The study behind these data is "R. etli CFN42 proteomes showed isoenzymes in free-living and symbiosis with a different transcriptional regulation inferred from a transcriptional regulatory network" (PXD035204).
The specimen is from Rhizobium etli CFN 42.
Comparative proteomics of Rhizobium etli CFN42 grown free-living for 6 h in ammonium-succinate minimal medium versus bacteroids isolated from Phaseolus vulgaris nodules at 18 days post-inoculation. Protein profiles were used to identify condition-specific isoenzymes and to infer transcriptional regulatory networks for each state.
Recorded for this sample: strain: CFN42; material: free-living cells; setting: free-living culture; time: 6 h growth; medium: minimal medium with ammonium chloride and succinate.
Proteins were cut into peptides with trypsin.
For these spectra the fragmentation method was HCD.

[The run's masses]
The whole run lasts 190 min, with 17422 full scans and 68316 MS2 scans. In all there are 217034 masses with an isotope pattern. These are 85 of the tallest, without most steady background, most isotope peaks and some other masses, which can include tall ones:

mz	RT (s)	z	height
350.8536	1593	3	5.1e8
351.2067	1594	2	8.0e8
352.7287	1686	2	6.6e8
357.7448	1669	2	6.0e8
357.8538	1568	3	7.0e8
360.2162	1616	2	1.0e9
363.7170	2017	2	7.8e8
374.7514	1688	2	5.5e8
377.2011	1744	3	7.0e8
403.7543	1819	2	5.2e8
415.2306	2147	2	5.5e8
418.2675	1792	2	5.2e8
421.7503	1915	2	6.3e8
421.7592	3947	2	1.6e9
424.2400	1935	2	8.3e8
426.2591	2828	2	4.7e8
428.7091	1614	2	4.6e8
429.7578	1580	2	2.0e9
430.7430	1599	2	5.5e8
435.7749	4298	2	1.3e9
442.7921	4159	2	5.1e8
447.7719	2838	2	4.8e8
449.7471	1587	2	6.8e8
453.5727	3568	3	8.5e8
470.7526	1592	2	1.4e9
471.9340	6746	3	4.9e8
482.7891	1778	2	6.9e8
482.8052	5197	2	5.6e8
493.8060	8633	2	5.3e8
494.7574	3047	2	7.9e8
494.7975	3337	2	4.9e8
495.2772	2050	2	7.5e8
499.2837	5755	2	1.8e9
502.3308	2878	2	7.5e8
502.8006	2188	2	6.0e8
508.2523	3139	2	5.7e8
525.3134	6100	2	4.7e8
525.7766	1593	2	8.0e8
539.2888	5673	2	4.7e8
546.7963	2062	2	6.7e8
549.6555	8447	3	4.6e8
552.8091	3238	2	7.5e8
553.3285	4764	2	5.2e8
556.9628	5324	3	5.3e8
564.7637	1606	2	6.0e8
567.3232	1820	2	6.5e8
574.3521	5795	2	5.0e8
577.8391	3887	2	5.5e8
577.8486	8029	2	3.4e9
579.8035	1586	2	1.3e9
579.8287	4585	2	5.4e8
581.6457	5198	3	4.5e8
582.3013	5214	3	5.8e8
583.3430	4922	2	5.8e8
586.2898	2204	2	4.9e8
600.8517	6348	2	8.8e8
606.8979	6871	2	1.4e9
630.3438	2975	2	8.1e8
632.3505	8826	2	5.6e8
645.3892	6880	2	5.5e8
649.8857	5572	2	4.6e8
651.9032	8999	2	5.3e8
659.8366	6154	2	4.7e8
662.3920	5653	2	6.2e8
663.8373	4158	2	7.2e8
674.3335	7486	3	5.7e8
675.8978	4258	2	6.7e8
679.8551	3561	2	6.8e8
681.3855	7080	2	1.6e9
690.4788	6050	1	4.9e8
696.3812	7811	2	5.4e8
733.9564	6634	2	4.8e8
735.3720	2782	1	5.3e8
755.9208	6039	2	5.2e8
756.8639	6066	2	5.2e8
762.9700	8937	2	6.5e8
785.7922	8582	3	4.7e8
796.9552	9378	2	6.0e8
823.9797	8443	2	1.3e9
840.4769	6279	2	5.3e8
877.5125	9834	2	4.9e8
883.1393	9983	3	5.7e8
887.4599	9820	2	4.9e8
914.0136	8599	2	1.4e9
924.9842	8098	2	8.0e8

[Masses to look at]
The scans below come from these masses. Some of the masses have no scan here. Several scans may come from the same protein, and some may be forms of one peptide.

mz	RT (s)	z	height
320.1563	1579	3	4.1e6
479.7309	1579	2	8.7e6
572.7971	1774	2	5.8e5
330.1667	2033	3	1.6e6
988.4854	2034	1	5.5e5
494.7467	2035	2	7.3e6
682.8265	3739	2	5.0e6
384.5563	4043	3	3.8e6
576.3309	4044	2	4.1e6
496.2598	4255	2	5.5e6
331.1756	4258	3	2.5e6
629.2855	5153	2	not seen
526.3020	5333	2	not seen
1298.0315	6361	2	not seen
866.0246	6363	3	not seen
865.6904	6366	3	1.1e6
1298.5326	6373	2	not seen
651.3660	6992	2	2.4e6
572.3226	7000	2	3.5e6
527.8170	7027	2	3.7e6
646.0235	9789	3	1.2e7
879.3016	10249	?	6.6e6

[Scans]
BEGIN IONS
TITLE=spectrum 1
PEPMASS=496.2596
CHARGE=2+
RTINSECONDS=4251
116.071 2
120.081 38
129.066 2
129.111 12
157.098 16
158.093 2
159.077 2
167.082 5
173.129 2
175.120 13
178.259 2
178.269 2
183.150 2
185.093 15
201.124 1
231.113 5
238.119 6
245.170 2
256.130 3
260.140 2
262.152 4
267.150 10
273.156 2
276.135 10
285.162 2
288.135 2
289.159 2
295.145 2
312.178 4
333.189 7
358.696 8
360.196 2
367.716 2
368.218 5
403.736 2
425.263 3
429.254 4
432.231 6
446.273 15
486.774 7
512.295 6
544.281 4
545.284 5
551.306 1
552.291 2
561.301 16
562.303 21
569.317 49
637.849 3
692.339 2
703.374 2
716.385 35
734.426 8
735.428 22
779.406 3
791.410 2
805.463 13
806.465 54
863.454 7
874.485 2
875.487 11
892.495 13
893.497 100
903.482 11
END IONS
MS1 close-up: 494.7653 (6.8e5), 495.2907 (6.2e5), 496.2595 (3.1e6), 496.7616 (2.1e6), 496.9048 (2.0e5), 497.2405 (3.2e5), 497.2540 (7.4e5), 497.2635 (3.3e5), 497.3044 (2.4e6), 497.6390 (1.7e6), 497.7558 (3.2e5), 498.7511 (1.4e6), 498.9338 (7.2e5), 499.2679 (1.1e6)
Marked peaks:
y5 569.32
immonium F 120.08
y6 716.39
y1 175.12
b3 276.14
y6^2+ 358.70
y7 863.45
y4 512.30
y7^2+ 432.23
y2 312.18
y3 425.26
b2 129.07
y1-NH3 158.09
y5^2+ 285.16
y5-NH3 552.29
y5-H2O 551.31
ID: GAFFGSLHR
How sure: secure
Competing matches: none found

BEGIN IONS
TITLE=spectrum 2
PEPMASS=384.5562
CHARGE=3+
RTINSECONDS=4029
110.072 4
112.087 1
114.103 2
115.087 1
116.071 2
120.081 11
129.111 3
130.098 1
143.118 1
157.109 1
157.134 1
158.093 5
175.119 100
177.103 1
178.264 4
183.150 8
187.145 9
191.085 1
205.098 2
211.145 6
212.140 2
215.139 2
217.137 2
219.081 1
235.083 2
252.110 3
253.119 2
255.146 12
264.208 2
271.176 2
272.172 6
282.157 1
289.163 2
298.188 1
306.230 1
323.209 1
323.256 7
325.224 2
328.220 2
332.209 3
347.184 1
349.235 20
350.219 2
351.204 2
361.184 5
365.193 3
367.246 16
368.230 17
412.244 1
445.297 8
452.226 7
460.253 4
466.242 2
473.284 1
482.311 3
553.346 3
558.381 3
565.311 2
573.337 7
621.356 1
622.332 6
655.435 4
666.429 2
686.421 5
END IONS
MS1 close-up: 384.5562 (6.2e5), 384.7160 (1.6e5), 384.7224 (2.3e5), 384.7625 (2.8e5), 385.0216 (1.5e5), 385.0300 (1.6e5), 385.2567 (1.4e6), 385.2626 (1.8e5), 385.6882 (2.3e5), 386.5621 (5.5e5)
Marked peaks:
y1 175.12
a2 187.15
y5 573.34
y6 686.42
y1-NH3 158.09
y3 361.18
y4 460.25
immonium H 110.07
int. NH 252.11
int. LNH 365.19
b2 215.14
b4 466.24
immonium R-NH3 112.09
y1-H2O 157.11
y7^2+ 412.24
ID: TLNHLLVADR
How sure: secure
Competing matches: none found
Probable second peptide in the scan: FGIYGGR [z=2] - b2 205.10, y3 289.16, y4 452.23, y5 565.31, y6 622.33

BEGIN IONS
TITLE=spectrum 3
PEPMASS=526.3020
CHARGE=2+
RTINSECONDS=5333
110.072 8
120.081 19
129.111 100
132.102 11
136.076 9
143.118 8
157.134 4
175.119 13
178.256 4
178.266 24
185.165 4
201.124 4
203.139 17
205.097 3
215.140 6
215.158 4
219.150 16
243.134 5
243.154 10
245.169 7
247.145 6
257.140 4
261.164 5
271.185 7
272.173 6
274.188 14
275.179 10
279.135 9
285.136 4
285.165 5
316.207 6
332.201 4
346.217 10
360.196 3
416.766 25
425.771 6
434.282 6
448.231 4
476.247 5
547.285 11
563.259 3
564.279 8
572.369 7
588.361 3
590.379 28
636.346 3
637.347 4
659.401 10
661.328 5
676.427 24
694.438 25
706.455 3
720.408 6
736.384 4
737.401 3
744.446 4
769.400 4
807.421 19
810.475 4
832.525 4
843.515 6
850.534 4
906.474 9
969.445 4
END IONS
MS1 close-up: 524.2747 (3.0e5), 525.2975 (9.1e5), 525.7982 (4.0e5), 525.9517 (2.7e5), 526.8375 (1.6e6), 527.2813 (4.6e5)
Marked peaks: none made
ID: unidentified

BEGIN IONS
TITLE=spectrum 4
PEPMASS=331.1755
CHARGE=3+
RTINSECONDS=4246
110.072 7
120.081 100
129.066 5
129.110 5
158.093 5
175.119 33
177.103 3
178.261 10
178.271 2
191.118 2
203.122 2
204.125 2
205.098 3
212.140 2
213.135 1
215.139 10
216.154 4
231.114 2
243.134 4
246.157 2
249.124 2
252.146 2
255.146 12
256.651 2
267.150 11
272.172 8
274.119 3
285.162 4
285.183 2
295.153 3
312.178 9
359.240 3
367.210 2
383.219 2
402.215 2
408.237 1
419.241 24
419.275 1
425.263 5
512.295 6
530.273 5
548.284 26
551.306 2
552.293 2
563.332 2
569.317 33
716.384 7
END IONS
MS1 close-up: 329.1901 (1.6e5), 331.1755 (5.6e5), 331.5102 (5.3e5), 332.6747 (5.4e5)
The same neutral mass as scan 1, at another charge and at about the same time. Recurring here: that scan's b2, y1, y2, y3, y4, y5, y5^2+ and y6.
Marked peaks:
immonium F 120.08
y5 569.32
y1 175.12
y2 312.18
y6 716.38
immonium H 110.07
y4 512.30
y1-NH3 158.09
y3 425.26
b2 129.07
y5^2+ 285.16
y2-NH3 295.15
int. FG 205.10
int. FG-CO 177.10
y5-NH3 552.29
y5-H2O 551.31
y4^2+ 256.65
y3-NH3 408.24
y3^2+ 213.14
ID: GAFFGSLHR
How sure: secure
Competing matches: none found

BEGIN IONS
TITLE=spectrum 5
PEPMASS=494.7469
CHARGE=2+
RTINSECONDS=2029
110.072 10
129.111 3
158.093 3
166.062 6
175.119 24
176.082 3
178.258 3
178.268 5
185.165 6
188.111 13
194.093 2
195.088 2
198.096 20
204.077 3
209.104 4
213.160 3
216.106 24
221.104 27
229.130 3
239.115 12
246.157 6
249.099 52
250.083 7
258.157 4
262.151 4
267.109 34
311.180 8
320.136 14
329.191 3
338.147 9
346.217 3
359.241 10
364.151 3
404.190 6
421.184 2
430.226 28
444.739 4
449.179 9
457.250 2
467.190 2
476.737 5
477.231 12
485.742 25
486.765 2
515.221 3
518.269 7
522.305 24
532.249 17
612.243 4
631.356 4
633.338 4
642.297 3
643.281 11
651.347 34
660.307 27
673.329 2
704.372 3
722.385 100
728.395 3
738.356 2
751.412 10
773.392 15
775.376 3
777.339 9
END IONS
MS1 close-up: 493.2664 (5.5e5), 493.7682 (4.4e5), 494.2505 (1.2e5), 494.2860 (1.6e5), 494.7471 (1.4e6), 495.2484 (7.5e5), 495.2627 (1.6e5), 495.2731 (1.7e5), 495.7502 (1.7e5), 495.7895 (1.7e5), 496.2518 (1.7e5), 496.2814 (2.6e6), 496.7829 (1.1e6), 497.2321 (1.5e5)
Marked peaks:
y6 722.39
b2-H2O 249.10
b2 267.11
y5 651.35
y7^2+ 430.23
p-H2O^2+ 485.74
y4 522.31
y1 175.12
b3-H2O 320.14
a2 239.12
immonium H 110.07
y3 359.24
b4-H2O 449.18
b3 338.15
y2 246.16
b5-H2O 612.24
int. HA 209.10
y5-H2O 633.34
int. AEY 364.15
y2-NH3 229.13
y6-H2O 704.37
y1-NH3 158.09
b4 467.19
ID: EHAEYLAR
How sure: secure
Competing matches: none found

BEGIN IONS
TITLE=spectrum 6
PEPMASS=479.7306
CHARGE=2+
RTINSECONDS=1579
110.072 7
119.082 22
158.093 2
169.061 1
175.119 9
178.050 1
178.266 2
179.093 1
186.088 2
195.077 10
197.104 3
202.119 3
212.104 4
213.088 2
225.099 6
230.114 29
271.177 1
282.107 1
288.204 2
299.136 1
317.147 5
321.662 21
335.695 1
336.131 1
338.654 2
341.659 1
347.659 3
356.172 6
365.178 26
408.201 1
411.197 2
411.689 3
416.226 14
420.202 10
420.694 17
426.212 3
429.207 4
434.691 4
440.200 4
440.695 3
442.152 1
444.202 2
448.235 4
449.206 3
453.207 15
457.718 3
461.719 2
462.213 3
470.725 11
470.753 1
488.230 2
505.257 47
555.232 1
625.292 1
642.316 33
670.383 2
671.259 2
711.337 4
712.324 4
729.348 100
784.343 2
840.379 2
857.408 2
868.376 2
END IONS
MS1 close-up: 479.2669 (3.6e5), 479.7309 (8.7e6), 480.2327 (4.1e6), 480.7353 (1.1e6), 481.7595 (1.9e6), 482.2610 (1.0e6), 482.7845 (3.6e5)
Marked peaks:
y6 729.35
y4 505.26
y5 642.32
b2 230.11
y6^2+ 365.18
y5^2+ 321.66
y7-NH3^2+ 420.69
p-H2O^2+ 470.73
y7-H2O^2+ 420.20
y1 175.12
immonium H 110.07
int. SH 225.10
y6-H2O^2+ 356.17
b3 317.15
y6-H2O 711.34
y7^2+ 429.21
y6-NH3 712.32
y3 448.24
b2-H2O 212.10
int. SH-CO 197.10
a2 202.12
y2 288.20
y7 857.41
b2-NH3 213.09
y7-NH3 840.38
b6 671.26
y4-NH3 488.23
b7 784.34
y1-NH3 158.09
b3-H2O 299.14
y5-NH3 625.29
y2-NH3 271.18
b6^2+ 336.13
int. SHGC(cam) 442.15
ID: TQSHGC(cam)IR
How sure: secure
Competing matches: none found

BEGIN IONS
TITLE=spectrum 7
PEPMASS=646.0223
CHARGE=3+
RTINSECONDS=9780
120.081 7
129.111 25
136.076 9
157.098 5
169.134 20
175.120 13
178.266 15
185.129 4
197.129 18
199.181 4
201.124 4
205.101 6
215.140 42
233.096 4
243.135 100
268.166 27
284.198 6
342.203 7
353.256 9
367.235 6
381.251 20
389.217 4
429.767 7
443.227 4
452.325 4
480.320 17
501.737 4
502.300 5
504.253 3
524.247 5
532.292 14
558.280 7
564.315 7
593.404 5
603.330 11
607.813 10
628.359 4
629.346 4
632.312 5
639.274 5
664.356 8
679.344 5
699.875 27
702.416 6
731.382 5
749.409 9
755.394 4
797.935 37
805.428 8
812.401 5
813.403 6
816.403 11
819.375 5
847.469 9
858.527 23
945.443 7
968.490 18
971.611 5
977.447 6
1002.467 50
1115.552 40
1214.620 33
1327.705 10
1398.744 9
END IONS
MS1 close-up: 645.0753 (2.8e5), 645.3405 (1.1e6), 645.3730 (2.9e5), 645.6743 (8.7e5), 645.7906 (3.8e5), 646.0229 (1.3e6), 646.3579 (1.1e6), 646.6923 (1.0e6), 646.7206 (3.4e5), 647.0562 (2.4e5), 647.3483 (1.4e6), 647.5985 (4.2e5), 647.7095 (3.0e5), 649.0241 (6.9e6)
Marked peaks:
b2 243.14
y8 1002.47
a2 215.14
y9 1115.55
y14^2+ 797.94
y10 1214.62
y12^2+ 699.88
int. PVA 268.17
int. VP-CO 169.13
int. PVAI 381.25
int. VP 197.13
int. PVAIV 480.32
y14^3+ 532.29
y1 175.12
y6 816.40
y11 1327.71
y10^2+ 607.81
y12 1398.74
y13^2+ 749.41
y15^2+ 847.47
y11^2+ 664.36
immonium F 120.08
y9^2+ 558.28
y7 945.44
y4 564.32
b3 342.20
int. VAI 284.20
int. VPVA 367.24
int. PVAIVL 593.40
y5 679.34
y8^2+ 501.74
int. AI 185.13
ID: IEVPVAIVLGEHDEFIR
How sure: secure
Competing matches: none found

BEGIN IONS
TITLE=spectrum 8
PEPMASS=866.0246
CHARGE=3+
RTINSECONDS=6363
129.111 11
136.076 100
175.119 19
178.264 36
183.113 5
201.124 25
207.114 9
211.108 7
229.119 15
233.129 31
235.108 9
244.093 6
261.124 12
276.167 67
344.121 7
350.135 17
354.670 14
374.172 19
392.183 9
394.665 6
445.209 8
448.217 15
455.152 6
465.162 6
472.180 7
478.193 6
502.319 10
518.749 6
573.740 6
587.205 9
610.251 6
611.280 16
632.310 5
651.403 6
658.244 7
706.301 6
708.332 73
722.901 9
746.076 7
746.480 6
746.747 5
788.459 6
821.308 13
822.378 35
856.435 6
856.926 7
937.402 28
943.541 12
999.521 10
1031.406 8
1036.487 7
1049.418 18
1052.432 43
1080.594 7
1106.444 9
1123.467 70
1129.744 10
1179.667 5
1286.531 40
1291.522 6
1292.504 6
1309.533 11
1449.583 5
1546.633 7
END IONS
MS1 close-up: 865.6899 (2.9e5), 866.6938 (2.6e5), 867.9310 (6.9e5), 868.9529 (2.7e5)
Marked peaks:
immonium Y 136.08
y6 708.33
y10 1123.47
y2 276.17
y9 1052.43
y11 1286.53
y7 822.38
int. PY-CO 233.13
y8 937.40
a2 201.12
b3-H2O 374.17
y1 175.12
b10 1049.42
int. YAD 350.14
y5 611.28
b2 229.12
y4 448.22
y6^2+ 354.67
int. PY 261.12
b12 1309.53
b3 392.18
y10-NH3 1106.44
int. YA-CO 207.11
int. YA 235.11
b10-H2O 1031.41
b4-H2O 445.21
b2-H2O 211.11
int. GGND 344.12
int. DQ 244.09
int. PYYAD 610.25
b12-NH3 1292.50
b6 706.30
int. YADQ 478.19
b12-H2O 1291.52
int. YADD 465.16
y12 1449.58
ID: EVYADQGGNDPYYADDNPYGDTR at M+1
How sure: secure
Competing matches: none found

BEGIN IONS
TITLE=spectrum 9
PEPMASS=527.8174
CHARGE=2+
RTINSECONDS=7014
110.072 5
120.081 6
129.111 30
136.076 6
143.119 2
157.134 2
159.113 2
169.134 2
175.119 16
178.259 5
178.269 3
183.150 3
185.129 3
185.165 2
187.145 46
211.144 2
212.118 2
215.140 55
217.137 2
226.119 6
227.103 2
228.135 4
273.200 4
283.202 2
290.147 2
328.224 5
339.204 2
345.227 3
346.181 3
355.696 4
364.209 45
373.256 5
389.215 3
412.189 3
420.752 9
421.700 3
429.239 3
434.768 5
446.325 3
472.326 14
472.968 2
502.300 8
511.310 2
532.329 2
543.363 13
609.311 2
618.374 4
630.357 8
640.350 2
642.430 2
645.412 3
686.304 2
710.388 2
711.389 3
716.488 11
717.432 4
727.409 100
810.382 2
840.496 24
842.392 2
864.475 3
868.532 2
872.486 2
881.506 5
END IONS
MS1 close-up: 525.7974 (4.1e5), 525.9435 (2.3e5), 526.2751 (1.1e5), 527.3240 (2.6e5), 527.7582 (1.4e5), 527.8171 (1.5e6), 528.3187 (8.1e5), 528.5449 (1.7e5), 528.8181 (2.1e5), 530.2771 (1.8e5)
Marked peaks:
y6 727.41
b2 215.14
a2 187.15
y6^2+ 364.21
y7 840.50
y1 175.12
y7^2+ 420.75
y4 502.30
y5 630.36
int. PQ 226.12
b3 328.22
y6-NH3^2+ 355.70
y3 389.22
int. LP-CO 183.15
int. LP 211.14
y6-NH3 710.39
int. LPQ 339.20
y2 290.15
ID: TLLPQLVDR
How sure: secure
Competing matches: none found

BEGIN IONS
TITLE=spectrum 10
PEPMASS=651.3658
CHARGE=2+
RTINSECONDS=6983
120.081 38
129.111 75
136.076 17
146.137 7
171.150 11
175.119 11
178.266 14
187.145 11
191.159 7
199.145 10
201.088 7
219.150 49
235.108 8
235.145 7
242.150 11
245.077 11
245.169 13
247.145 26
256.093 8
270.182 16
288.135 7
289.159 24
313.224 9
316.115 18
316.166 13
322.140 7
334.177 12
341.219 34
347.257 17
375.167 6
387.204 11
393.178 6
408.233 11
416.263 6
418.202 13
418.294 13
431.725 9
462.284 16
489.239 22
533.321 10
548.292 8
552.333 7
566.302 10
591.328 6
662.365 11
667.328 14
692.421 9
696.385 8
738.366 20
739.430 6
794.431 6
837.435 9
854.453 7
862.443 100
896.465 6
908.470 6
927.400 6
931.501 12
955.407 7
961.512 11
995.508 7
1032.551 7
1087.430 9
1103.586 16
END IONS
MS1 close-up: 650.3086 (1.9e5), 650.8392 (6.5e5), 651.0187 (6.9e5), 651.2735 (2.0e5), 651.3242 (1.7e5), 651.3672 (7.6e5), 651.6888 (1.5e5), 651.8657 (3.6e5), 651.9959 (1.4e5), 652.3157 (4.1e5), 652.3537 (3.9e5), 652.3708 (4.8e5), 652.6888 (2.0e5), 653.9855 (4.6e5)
Marked peaks:
y8 862.44
b4 341.22
immonium Y 136.08
y11 1103.59
b3 270.18
y1 175.12
int. VAA 242.15
a2 171.15
y9 961.51
b2 199.15
y8^2+ 431.73
a4 313.22
y10 1032.55
y4 416.26
ID: VVAAVPYADALGR
How sure: secure
Competing matches: none found

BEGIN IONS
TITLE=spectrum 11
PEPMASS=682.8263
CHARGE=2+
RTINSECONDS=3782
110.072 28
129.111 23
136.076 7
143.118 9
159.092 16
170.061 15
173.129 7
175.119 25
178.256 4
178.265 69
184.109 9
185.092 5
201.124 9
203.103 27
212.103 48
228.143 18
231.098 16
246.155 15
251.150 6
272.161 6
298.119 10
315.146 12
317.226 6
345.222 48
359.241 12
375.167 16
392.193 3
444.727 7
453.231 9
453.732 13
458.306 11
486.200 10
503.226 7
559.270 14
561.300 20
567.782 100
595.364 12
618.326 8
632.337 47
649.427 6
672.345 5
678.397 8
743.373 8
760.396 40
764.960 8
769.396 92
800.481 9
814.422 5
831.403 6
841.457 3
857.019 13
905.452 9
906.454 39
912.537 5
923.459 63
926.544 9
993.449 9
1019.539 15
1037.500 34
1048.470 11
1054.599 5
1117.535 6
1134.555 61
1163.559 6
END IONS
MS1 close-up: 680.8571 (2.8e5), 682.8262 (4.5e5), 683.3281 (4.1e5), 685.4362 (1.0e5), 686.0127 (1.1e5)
Marked peaks:
y10^2+ 567.78
y8 923.46
y10 1134.56
int. PN 212.10
y6 632.34
y7 760.40
y9 1037.50
a2 203.10
y1 175.12
y5 561.30
int. PNY 375.17
b2 231.10
y2 246.16
y10-NH3^2+ 559.27
y3 359.24
y8-H2O^2+ 453.23
y8-H2O 905.45
int. PN-CO 184.11
y7-NH3 743.37
immonium Y 136.08
int. PNYQ 503.23
y10-NH3 1117.54
ID: TEPNYQASDLAR
How sure: secure
Competing matches: none found

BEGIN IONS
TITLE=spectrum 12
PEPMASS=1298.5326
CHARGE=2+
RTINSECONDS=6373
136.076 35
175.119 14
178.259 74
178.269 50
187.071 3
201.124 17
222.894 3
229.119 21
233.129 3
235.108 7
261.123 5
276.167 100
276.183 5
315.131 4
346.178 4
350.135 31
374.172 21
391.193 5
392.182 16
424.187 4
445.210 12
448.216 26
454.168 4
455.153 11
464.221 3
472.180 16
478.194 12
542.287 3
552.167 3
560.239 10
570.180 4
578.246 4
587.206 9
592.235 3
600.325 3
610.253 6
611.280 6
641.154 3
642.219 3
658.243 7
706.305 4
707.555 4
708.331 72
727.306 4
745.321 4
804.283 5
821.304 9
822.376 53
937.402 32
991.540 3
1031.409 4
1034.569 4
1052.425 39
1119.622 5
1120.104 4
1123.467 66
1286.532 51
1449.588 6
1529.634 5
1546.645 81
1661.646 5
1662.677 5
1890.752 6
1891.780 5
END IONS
Marked peaks:
y2 276.17
y13 1546.65
y6 708.33
y10 1123.47
y7 822.38
y11 1286.53
y9 1052.43
immonium Y 136.08
y8 937.40
int. YAD 350.14
y4 448.22
b2 229.12
b3-H2O 374.17
a2 201.12
b3 392.18
y1 175.12
b4-H2O 445.21
int. YADQ 478.19
b5-H2O 560.24
int. YA 235.11
int. PYYAD 610.25
y5 611.28
y12 1449.59
int. PY 261.12
y3 391.19
int. ADQ 315.13
b5 578.25
b10-H2O 1031.41
b7-H2O 745.32
b6 706.31
int. PYY 424.19
int. PY-CO 233.13
int. AD 187.07
ID: EVYADQGGNDPYYADDNPYGDTR at M+1
How sure: secure
Competing matches: none found

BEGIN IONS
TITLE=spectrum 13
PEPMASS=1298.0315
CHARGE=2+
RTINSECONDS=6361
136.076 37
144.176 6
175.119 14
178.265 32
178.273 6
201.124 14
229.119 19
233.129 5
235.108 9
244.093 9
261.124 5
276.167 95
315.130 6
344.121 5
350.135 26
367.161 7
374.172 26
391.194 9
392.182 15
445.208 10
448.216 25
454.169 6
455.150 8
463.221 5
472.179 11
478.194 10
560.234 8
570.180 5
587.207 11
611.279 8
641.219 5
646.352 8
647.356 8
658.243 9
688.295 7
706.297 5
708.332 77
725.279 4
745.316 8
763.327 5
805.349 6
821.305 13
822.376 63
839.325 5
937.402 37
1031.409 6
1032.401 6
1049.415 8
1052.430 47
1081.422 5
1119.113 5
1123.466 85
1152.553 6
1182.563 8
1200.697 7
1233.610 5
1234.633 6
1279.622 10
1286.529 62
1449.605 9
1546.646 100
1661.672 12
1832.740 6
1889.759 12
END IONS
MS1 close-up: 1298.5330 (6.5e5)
Marked peaks:
y13 1546.65
y2 276.17
y10 1123.47
y6 708.33
y7 822.38
y11 1286.53
y9 1052.43
y8 937.40
immonium Y 136.08
int. YAD 350.14
b3-H2O 374.17
y4 448.22
b2 229.12
b3 392.18
a2 201.12
y1 175.12
y17 1889.76
y14 1661.67
int. YADQ 478.19
b4-H2O 445.21
y12 1449.61
int. DQ 244.09
y3 391.19
int. YA 235.11
y5 611.28
b7-H2O 745.32
b10 1049.42
b5-H2O 560.23
b6-H2O 688.30
int. ADQ 315.13
y7-NH3 805.35
b10-NH3 1032.40
y16 1832.74
b10-H2O 1031.41
int. GGND 344.12
int. PY-CO 233.13
b7 763.33
b4 463.22
int. PY 261.12
int. PYYADD 725.28
ID: EVYADQGGNDPYYADDNPYGDTR
How sure: secure
Competing matches: none found

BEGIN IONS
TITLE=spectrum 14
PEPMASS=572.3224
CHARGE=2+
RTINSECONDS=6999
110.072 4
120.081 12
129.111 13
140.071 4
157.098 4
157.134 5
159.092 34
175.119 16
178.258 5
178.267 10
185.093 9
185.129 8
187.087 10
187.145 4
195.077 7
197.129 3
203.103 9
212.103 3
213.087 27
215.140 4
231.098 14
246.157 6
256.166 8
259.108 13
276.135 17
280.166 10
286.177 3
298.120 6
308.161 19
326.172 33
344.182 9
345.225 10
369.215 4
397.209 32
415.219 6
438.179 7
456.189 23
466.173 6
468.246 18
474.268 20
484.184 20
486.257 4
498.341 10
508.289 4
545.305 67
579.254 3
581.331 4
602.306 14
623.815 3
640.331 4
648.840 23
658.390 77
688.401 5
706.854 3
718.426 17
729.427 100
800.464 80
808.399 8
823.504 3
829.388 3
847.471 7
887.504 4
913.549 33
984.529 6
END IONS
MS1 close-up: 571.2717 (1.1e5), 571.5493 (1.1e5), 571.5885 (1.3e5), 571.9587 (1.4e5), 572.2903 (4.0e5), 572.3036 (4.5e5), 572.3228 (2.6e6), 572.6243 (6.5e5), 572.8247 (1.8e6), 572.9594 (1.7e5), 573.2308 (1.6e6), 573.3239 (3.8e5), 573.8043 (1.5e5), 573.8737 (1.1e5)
Marked peaks:
y7 729.43
y8 800.46
y6 658.39
y5 545.31
y9 913.55
b3-H2O 326.17
b4-H2O 397.21
b2-H2O 213.09
y4 474.27
b5-H2O 468.25
y1 175.12
b2 231.10
y3 345.23
a2 203.10
b3 344.18
int. LAA 256.17
int. LA 185.13
b4 415.22
y2 246.16
int. LA-CO 157.13
b5 486.26
int. TL 215.14
int. TL-CO 187.15
b6-H2O 581.33
int. TLA 286.18
int. TL-H2O 197.13
ID: ETLAALAEVAR
How sure: secure
Competing matches: none found

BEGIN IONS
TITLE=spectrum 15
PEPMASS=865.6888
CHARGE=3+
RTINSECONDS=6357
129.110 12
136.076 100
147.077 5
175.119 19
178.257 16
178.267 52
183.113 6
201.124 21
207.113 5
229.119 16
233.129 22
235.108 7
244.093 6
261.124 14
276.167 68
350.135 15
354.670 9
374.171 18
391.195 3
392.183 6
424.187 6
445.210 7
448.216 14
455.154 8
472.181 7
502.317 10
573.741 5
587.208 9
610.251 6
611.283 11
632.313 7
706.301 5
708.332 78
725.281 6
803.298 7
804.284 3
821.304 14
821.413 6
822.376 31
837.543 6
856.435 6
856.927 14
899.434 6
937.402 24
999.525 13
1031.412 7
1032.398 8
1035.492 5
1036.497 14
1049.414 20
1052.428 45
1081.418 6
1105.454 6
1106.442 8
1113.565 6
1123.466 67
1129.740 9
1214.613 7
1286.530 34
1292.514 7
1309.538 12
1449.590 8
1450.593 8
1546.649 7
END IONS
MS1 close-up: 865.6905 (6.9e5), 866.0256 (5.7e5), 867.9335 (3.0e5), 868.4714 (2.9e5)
The same neutral mass as scan 13, in a different charge state and at about the same time. Shared peaks include that scan's y6, y7, y8, y9, y10, y11, y12 and y13.
Marked peaks:
immonium Y 136.08
y6 708.33
y2 276.17
y10 1123.47
y9 1052.43
y11 1286.53
y7 822.38
y8 937.40
int. PY-CO 233.13
a2 201.12
b10 1049.41
y1 175.12
b3-H2O 374.17
b2 229.12
int. YAD 350.14
y4 448.22
int. PY 261.12
b12 1309.54
y5 611.28
y6^2+ 354.67
y12 isotope 1450.59
y12 1449.59
y10-NH3 1106.44
b10-NH3 1032.40
b10-H2O 1031.41
y13 1546.65
int. YA 235.11
b12-NH3 1292.51
b4-H2O 445.21
b3 392.18
y10-H2O 1105.45
int. DQ 244.09
int. PYY 424.19
int. PYYADD 725.28
int. PYYAD 610.25
int. YA-CO 207.11
b6 706.30
y3 391.20
ID: EVYADQGGNDPYYADDNPYGDTR
How sure: secure
Competing matches: none found

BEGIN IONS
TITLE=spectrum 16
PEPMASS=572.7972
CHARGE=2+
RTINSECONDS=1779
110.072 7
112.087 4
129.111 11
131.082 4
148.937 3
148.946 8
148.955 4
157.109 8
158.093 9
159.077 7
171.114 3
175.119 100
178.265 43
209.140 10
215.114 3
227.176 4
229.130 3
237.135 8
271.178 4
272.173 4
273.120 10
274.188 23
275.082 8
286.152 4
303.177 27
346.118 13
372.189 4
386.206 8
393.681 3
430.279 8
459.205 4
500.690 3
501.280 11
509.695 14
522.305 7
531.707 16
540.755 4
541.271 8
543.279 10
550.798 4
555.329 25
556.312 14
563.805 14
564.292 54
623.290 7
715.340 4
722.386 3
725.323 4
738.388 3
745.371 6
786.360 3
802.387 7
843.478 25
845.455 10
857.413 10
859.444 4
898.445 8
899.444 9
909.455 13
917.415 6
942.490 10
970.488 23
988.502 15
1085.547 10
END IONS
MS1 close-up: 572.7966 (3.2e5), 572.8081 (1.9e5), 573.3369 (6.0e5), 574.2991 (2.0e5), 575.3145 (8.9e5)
Relative to scan 5, the neutral mass is about 156.10 Da heavier. The peaks in common include scan 5's y1, y4 and y6. Shifted by that mass: scan 5's b4 to 623.29 (b5 here).
Marked peaks:
y1 175.12
y1-NH3 158.09
b7 899.44
y1-H2O 157.11
immonium H 110.07
b5 623.29
y4 522.31
immonium R-NH3 112.09
y7 859.44
b2 286.15
y2-NH3 229.13
b6^2+ 393.68
y6 722.39
b6 786.36
ID: REHAEYLAR
How sure: secure
Competing matches: none found

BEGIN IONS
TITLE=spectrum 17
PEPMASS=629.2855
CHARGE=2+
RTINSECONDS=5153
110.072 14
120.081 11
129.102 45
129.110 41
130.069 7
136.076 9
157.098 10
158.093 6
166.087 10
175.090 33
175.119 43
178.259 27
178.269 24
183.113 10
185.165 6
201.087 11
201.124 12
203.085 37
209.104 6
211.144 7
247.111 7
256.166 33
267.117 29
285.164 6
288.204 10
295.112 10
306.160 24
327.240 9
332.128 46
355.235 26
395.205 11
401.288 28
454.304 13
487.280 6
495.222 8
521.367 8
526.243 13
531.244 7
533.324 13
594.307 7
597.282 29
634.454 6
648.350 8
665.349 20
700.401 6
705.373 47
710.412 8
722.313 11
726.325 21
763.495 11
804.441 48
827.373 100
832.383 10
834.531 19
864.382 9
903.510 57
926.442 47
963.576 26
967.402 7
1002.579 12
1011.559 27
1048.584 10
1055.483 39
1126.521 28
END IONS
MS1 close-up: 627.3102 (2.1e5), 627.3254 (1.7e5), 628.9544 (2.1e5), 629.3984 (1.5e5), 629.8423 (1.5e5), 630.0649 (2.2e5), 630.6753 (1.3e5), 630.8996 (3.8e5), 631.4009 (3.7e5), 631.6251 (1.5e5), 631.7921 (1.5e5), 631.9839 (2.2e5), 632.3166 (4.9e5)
Marked peaks:
y7 827.37
y8 926.44
b3 332.13
y1 175.12
y9 1055.48
b2 203.09
a2 175.09
y5 597.28
y10 1126.52
y6 726.33
y4 526.24
y3 395.21
immonium Y 136.08
y1-NH3 158.09
ID: MAEVTEAMGYR
How sure: secure
Competing matches: none found

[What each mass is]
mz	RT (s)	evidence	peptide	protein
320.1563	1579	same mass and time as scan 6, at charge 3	TQSHGC(cam)IR	Hypothetical conserved protein (Q2K686)
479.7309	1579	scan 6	TQSHGC(cam)IR	Hypothetical conserved protein (Q2K686)
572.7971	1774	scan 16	REHAEYLAR	Peroxidase protein (Q2KB19)
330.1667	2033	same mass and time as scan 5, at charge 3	EHAEYLAR	Peroxidase protein (Q2KB19)
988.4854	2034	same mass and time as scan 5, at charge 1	EHAEYLAR	Peroxidase protein (Q2KB19)
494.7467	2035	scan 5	EHAEYLAR	Peroxidase protein (Q2KB19)
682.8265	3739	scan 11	TEPNYQASDLAR	Peroxidase protein (Q2KB19)
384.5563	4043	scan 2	TLNHLLVADR	Hypothetical conserved protein (Q2KA63)
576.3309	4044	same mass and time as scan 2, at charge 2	TLNHLLVADR	Hypothetical conserved protein (Q2KA63)
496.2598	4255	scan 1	GAFFGSLHR	Hypothetical conserved protein (Q2KA63)
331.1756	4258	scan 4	GAFFGSLHR	Hypothetical conserved protein (Q2KA63)
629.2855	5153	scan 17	MAEVTEAMGYR	bhbA
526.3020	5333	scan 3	unlabelled	-
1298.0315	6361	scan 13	EVYADQGGNDPYYADDNPYGDTR	Hypothetical conserved protein (Q2K686)
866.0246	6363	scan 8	EVYADQGGNDPYYADDNPYGDTR at M+1	Hypothetical conserved protein (Q2K686)
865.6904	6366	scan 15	EVYADQGGNDPYYADDNPYGDTR	Hypothetical conserved protein (Q2K686)
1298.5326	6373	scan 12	EVYADQGGNDPYYADDNPYGDTR at M+1	Hypothetical conserved protein (Q2K686)
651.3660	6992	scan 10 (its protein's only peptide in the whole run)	VVAAVPYADALGR	Hypothetical conserved protein (Q2KC57) (rests on one peptide)
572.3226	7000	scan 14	ETLAALAEVAR	bhbA
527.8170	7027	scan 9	TLLPQLVDR	bhbA
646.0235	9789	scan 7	IEVPVAIVLGEHDEFIR	Peroxidase protein (Q2KB19)
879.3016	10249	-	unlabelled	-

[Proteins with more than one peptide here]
- Scans 1, 2 and 4: 2 peptides of Hypothetical conserved protein (RHE_CH01470, Q2KA63). These scans cover residues 36-54 of its 169 residues.
- Scans 5, 7, 11 and 16: 4 peptides of Peroxidase protein (RHE_CH01162, Q2KB19). These scans cover residues 193-230 of its 267 residues.
- Scans 6, 8, 12, 13 and 15: 2 peptides of Hypothetical conserved protein (RHE_CH02882, Q2K686). These scans cover residues 93-115 and 436-443 of its 466 residues.
- Scans 9, 14 and 17: 3 peptides of Methylmalonyl-CoA mutase (bhbA, Q2K286). These scans cover residues 498-508, 570-580 and 646-654 of its 712 residues.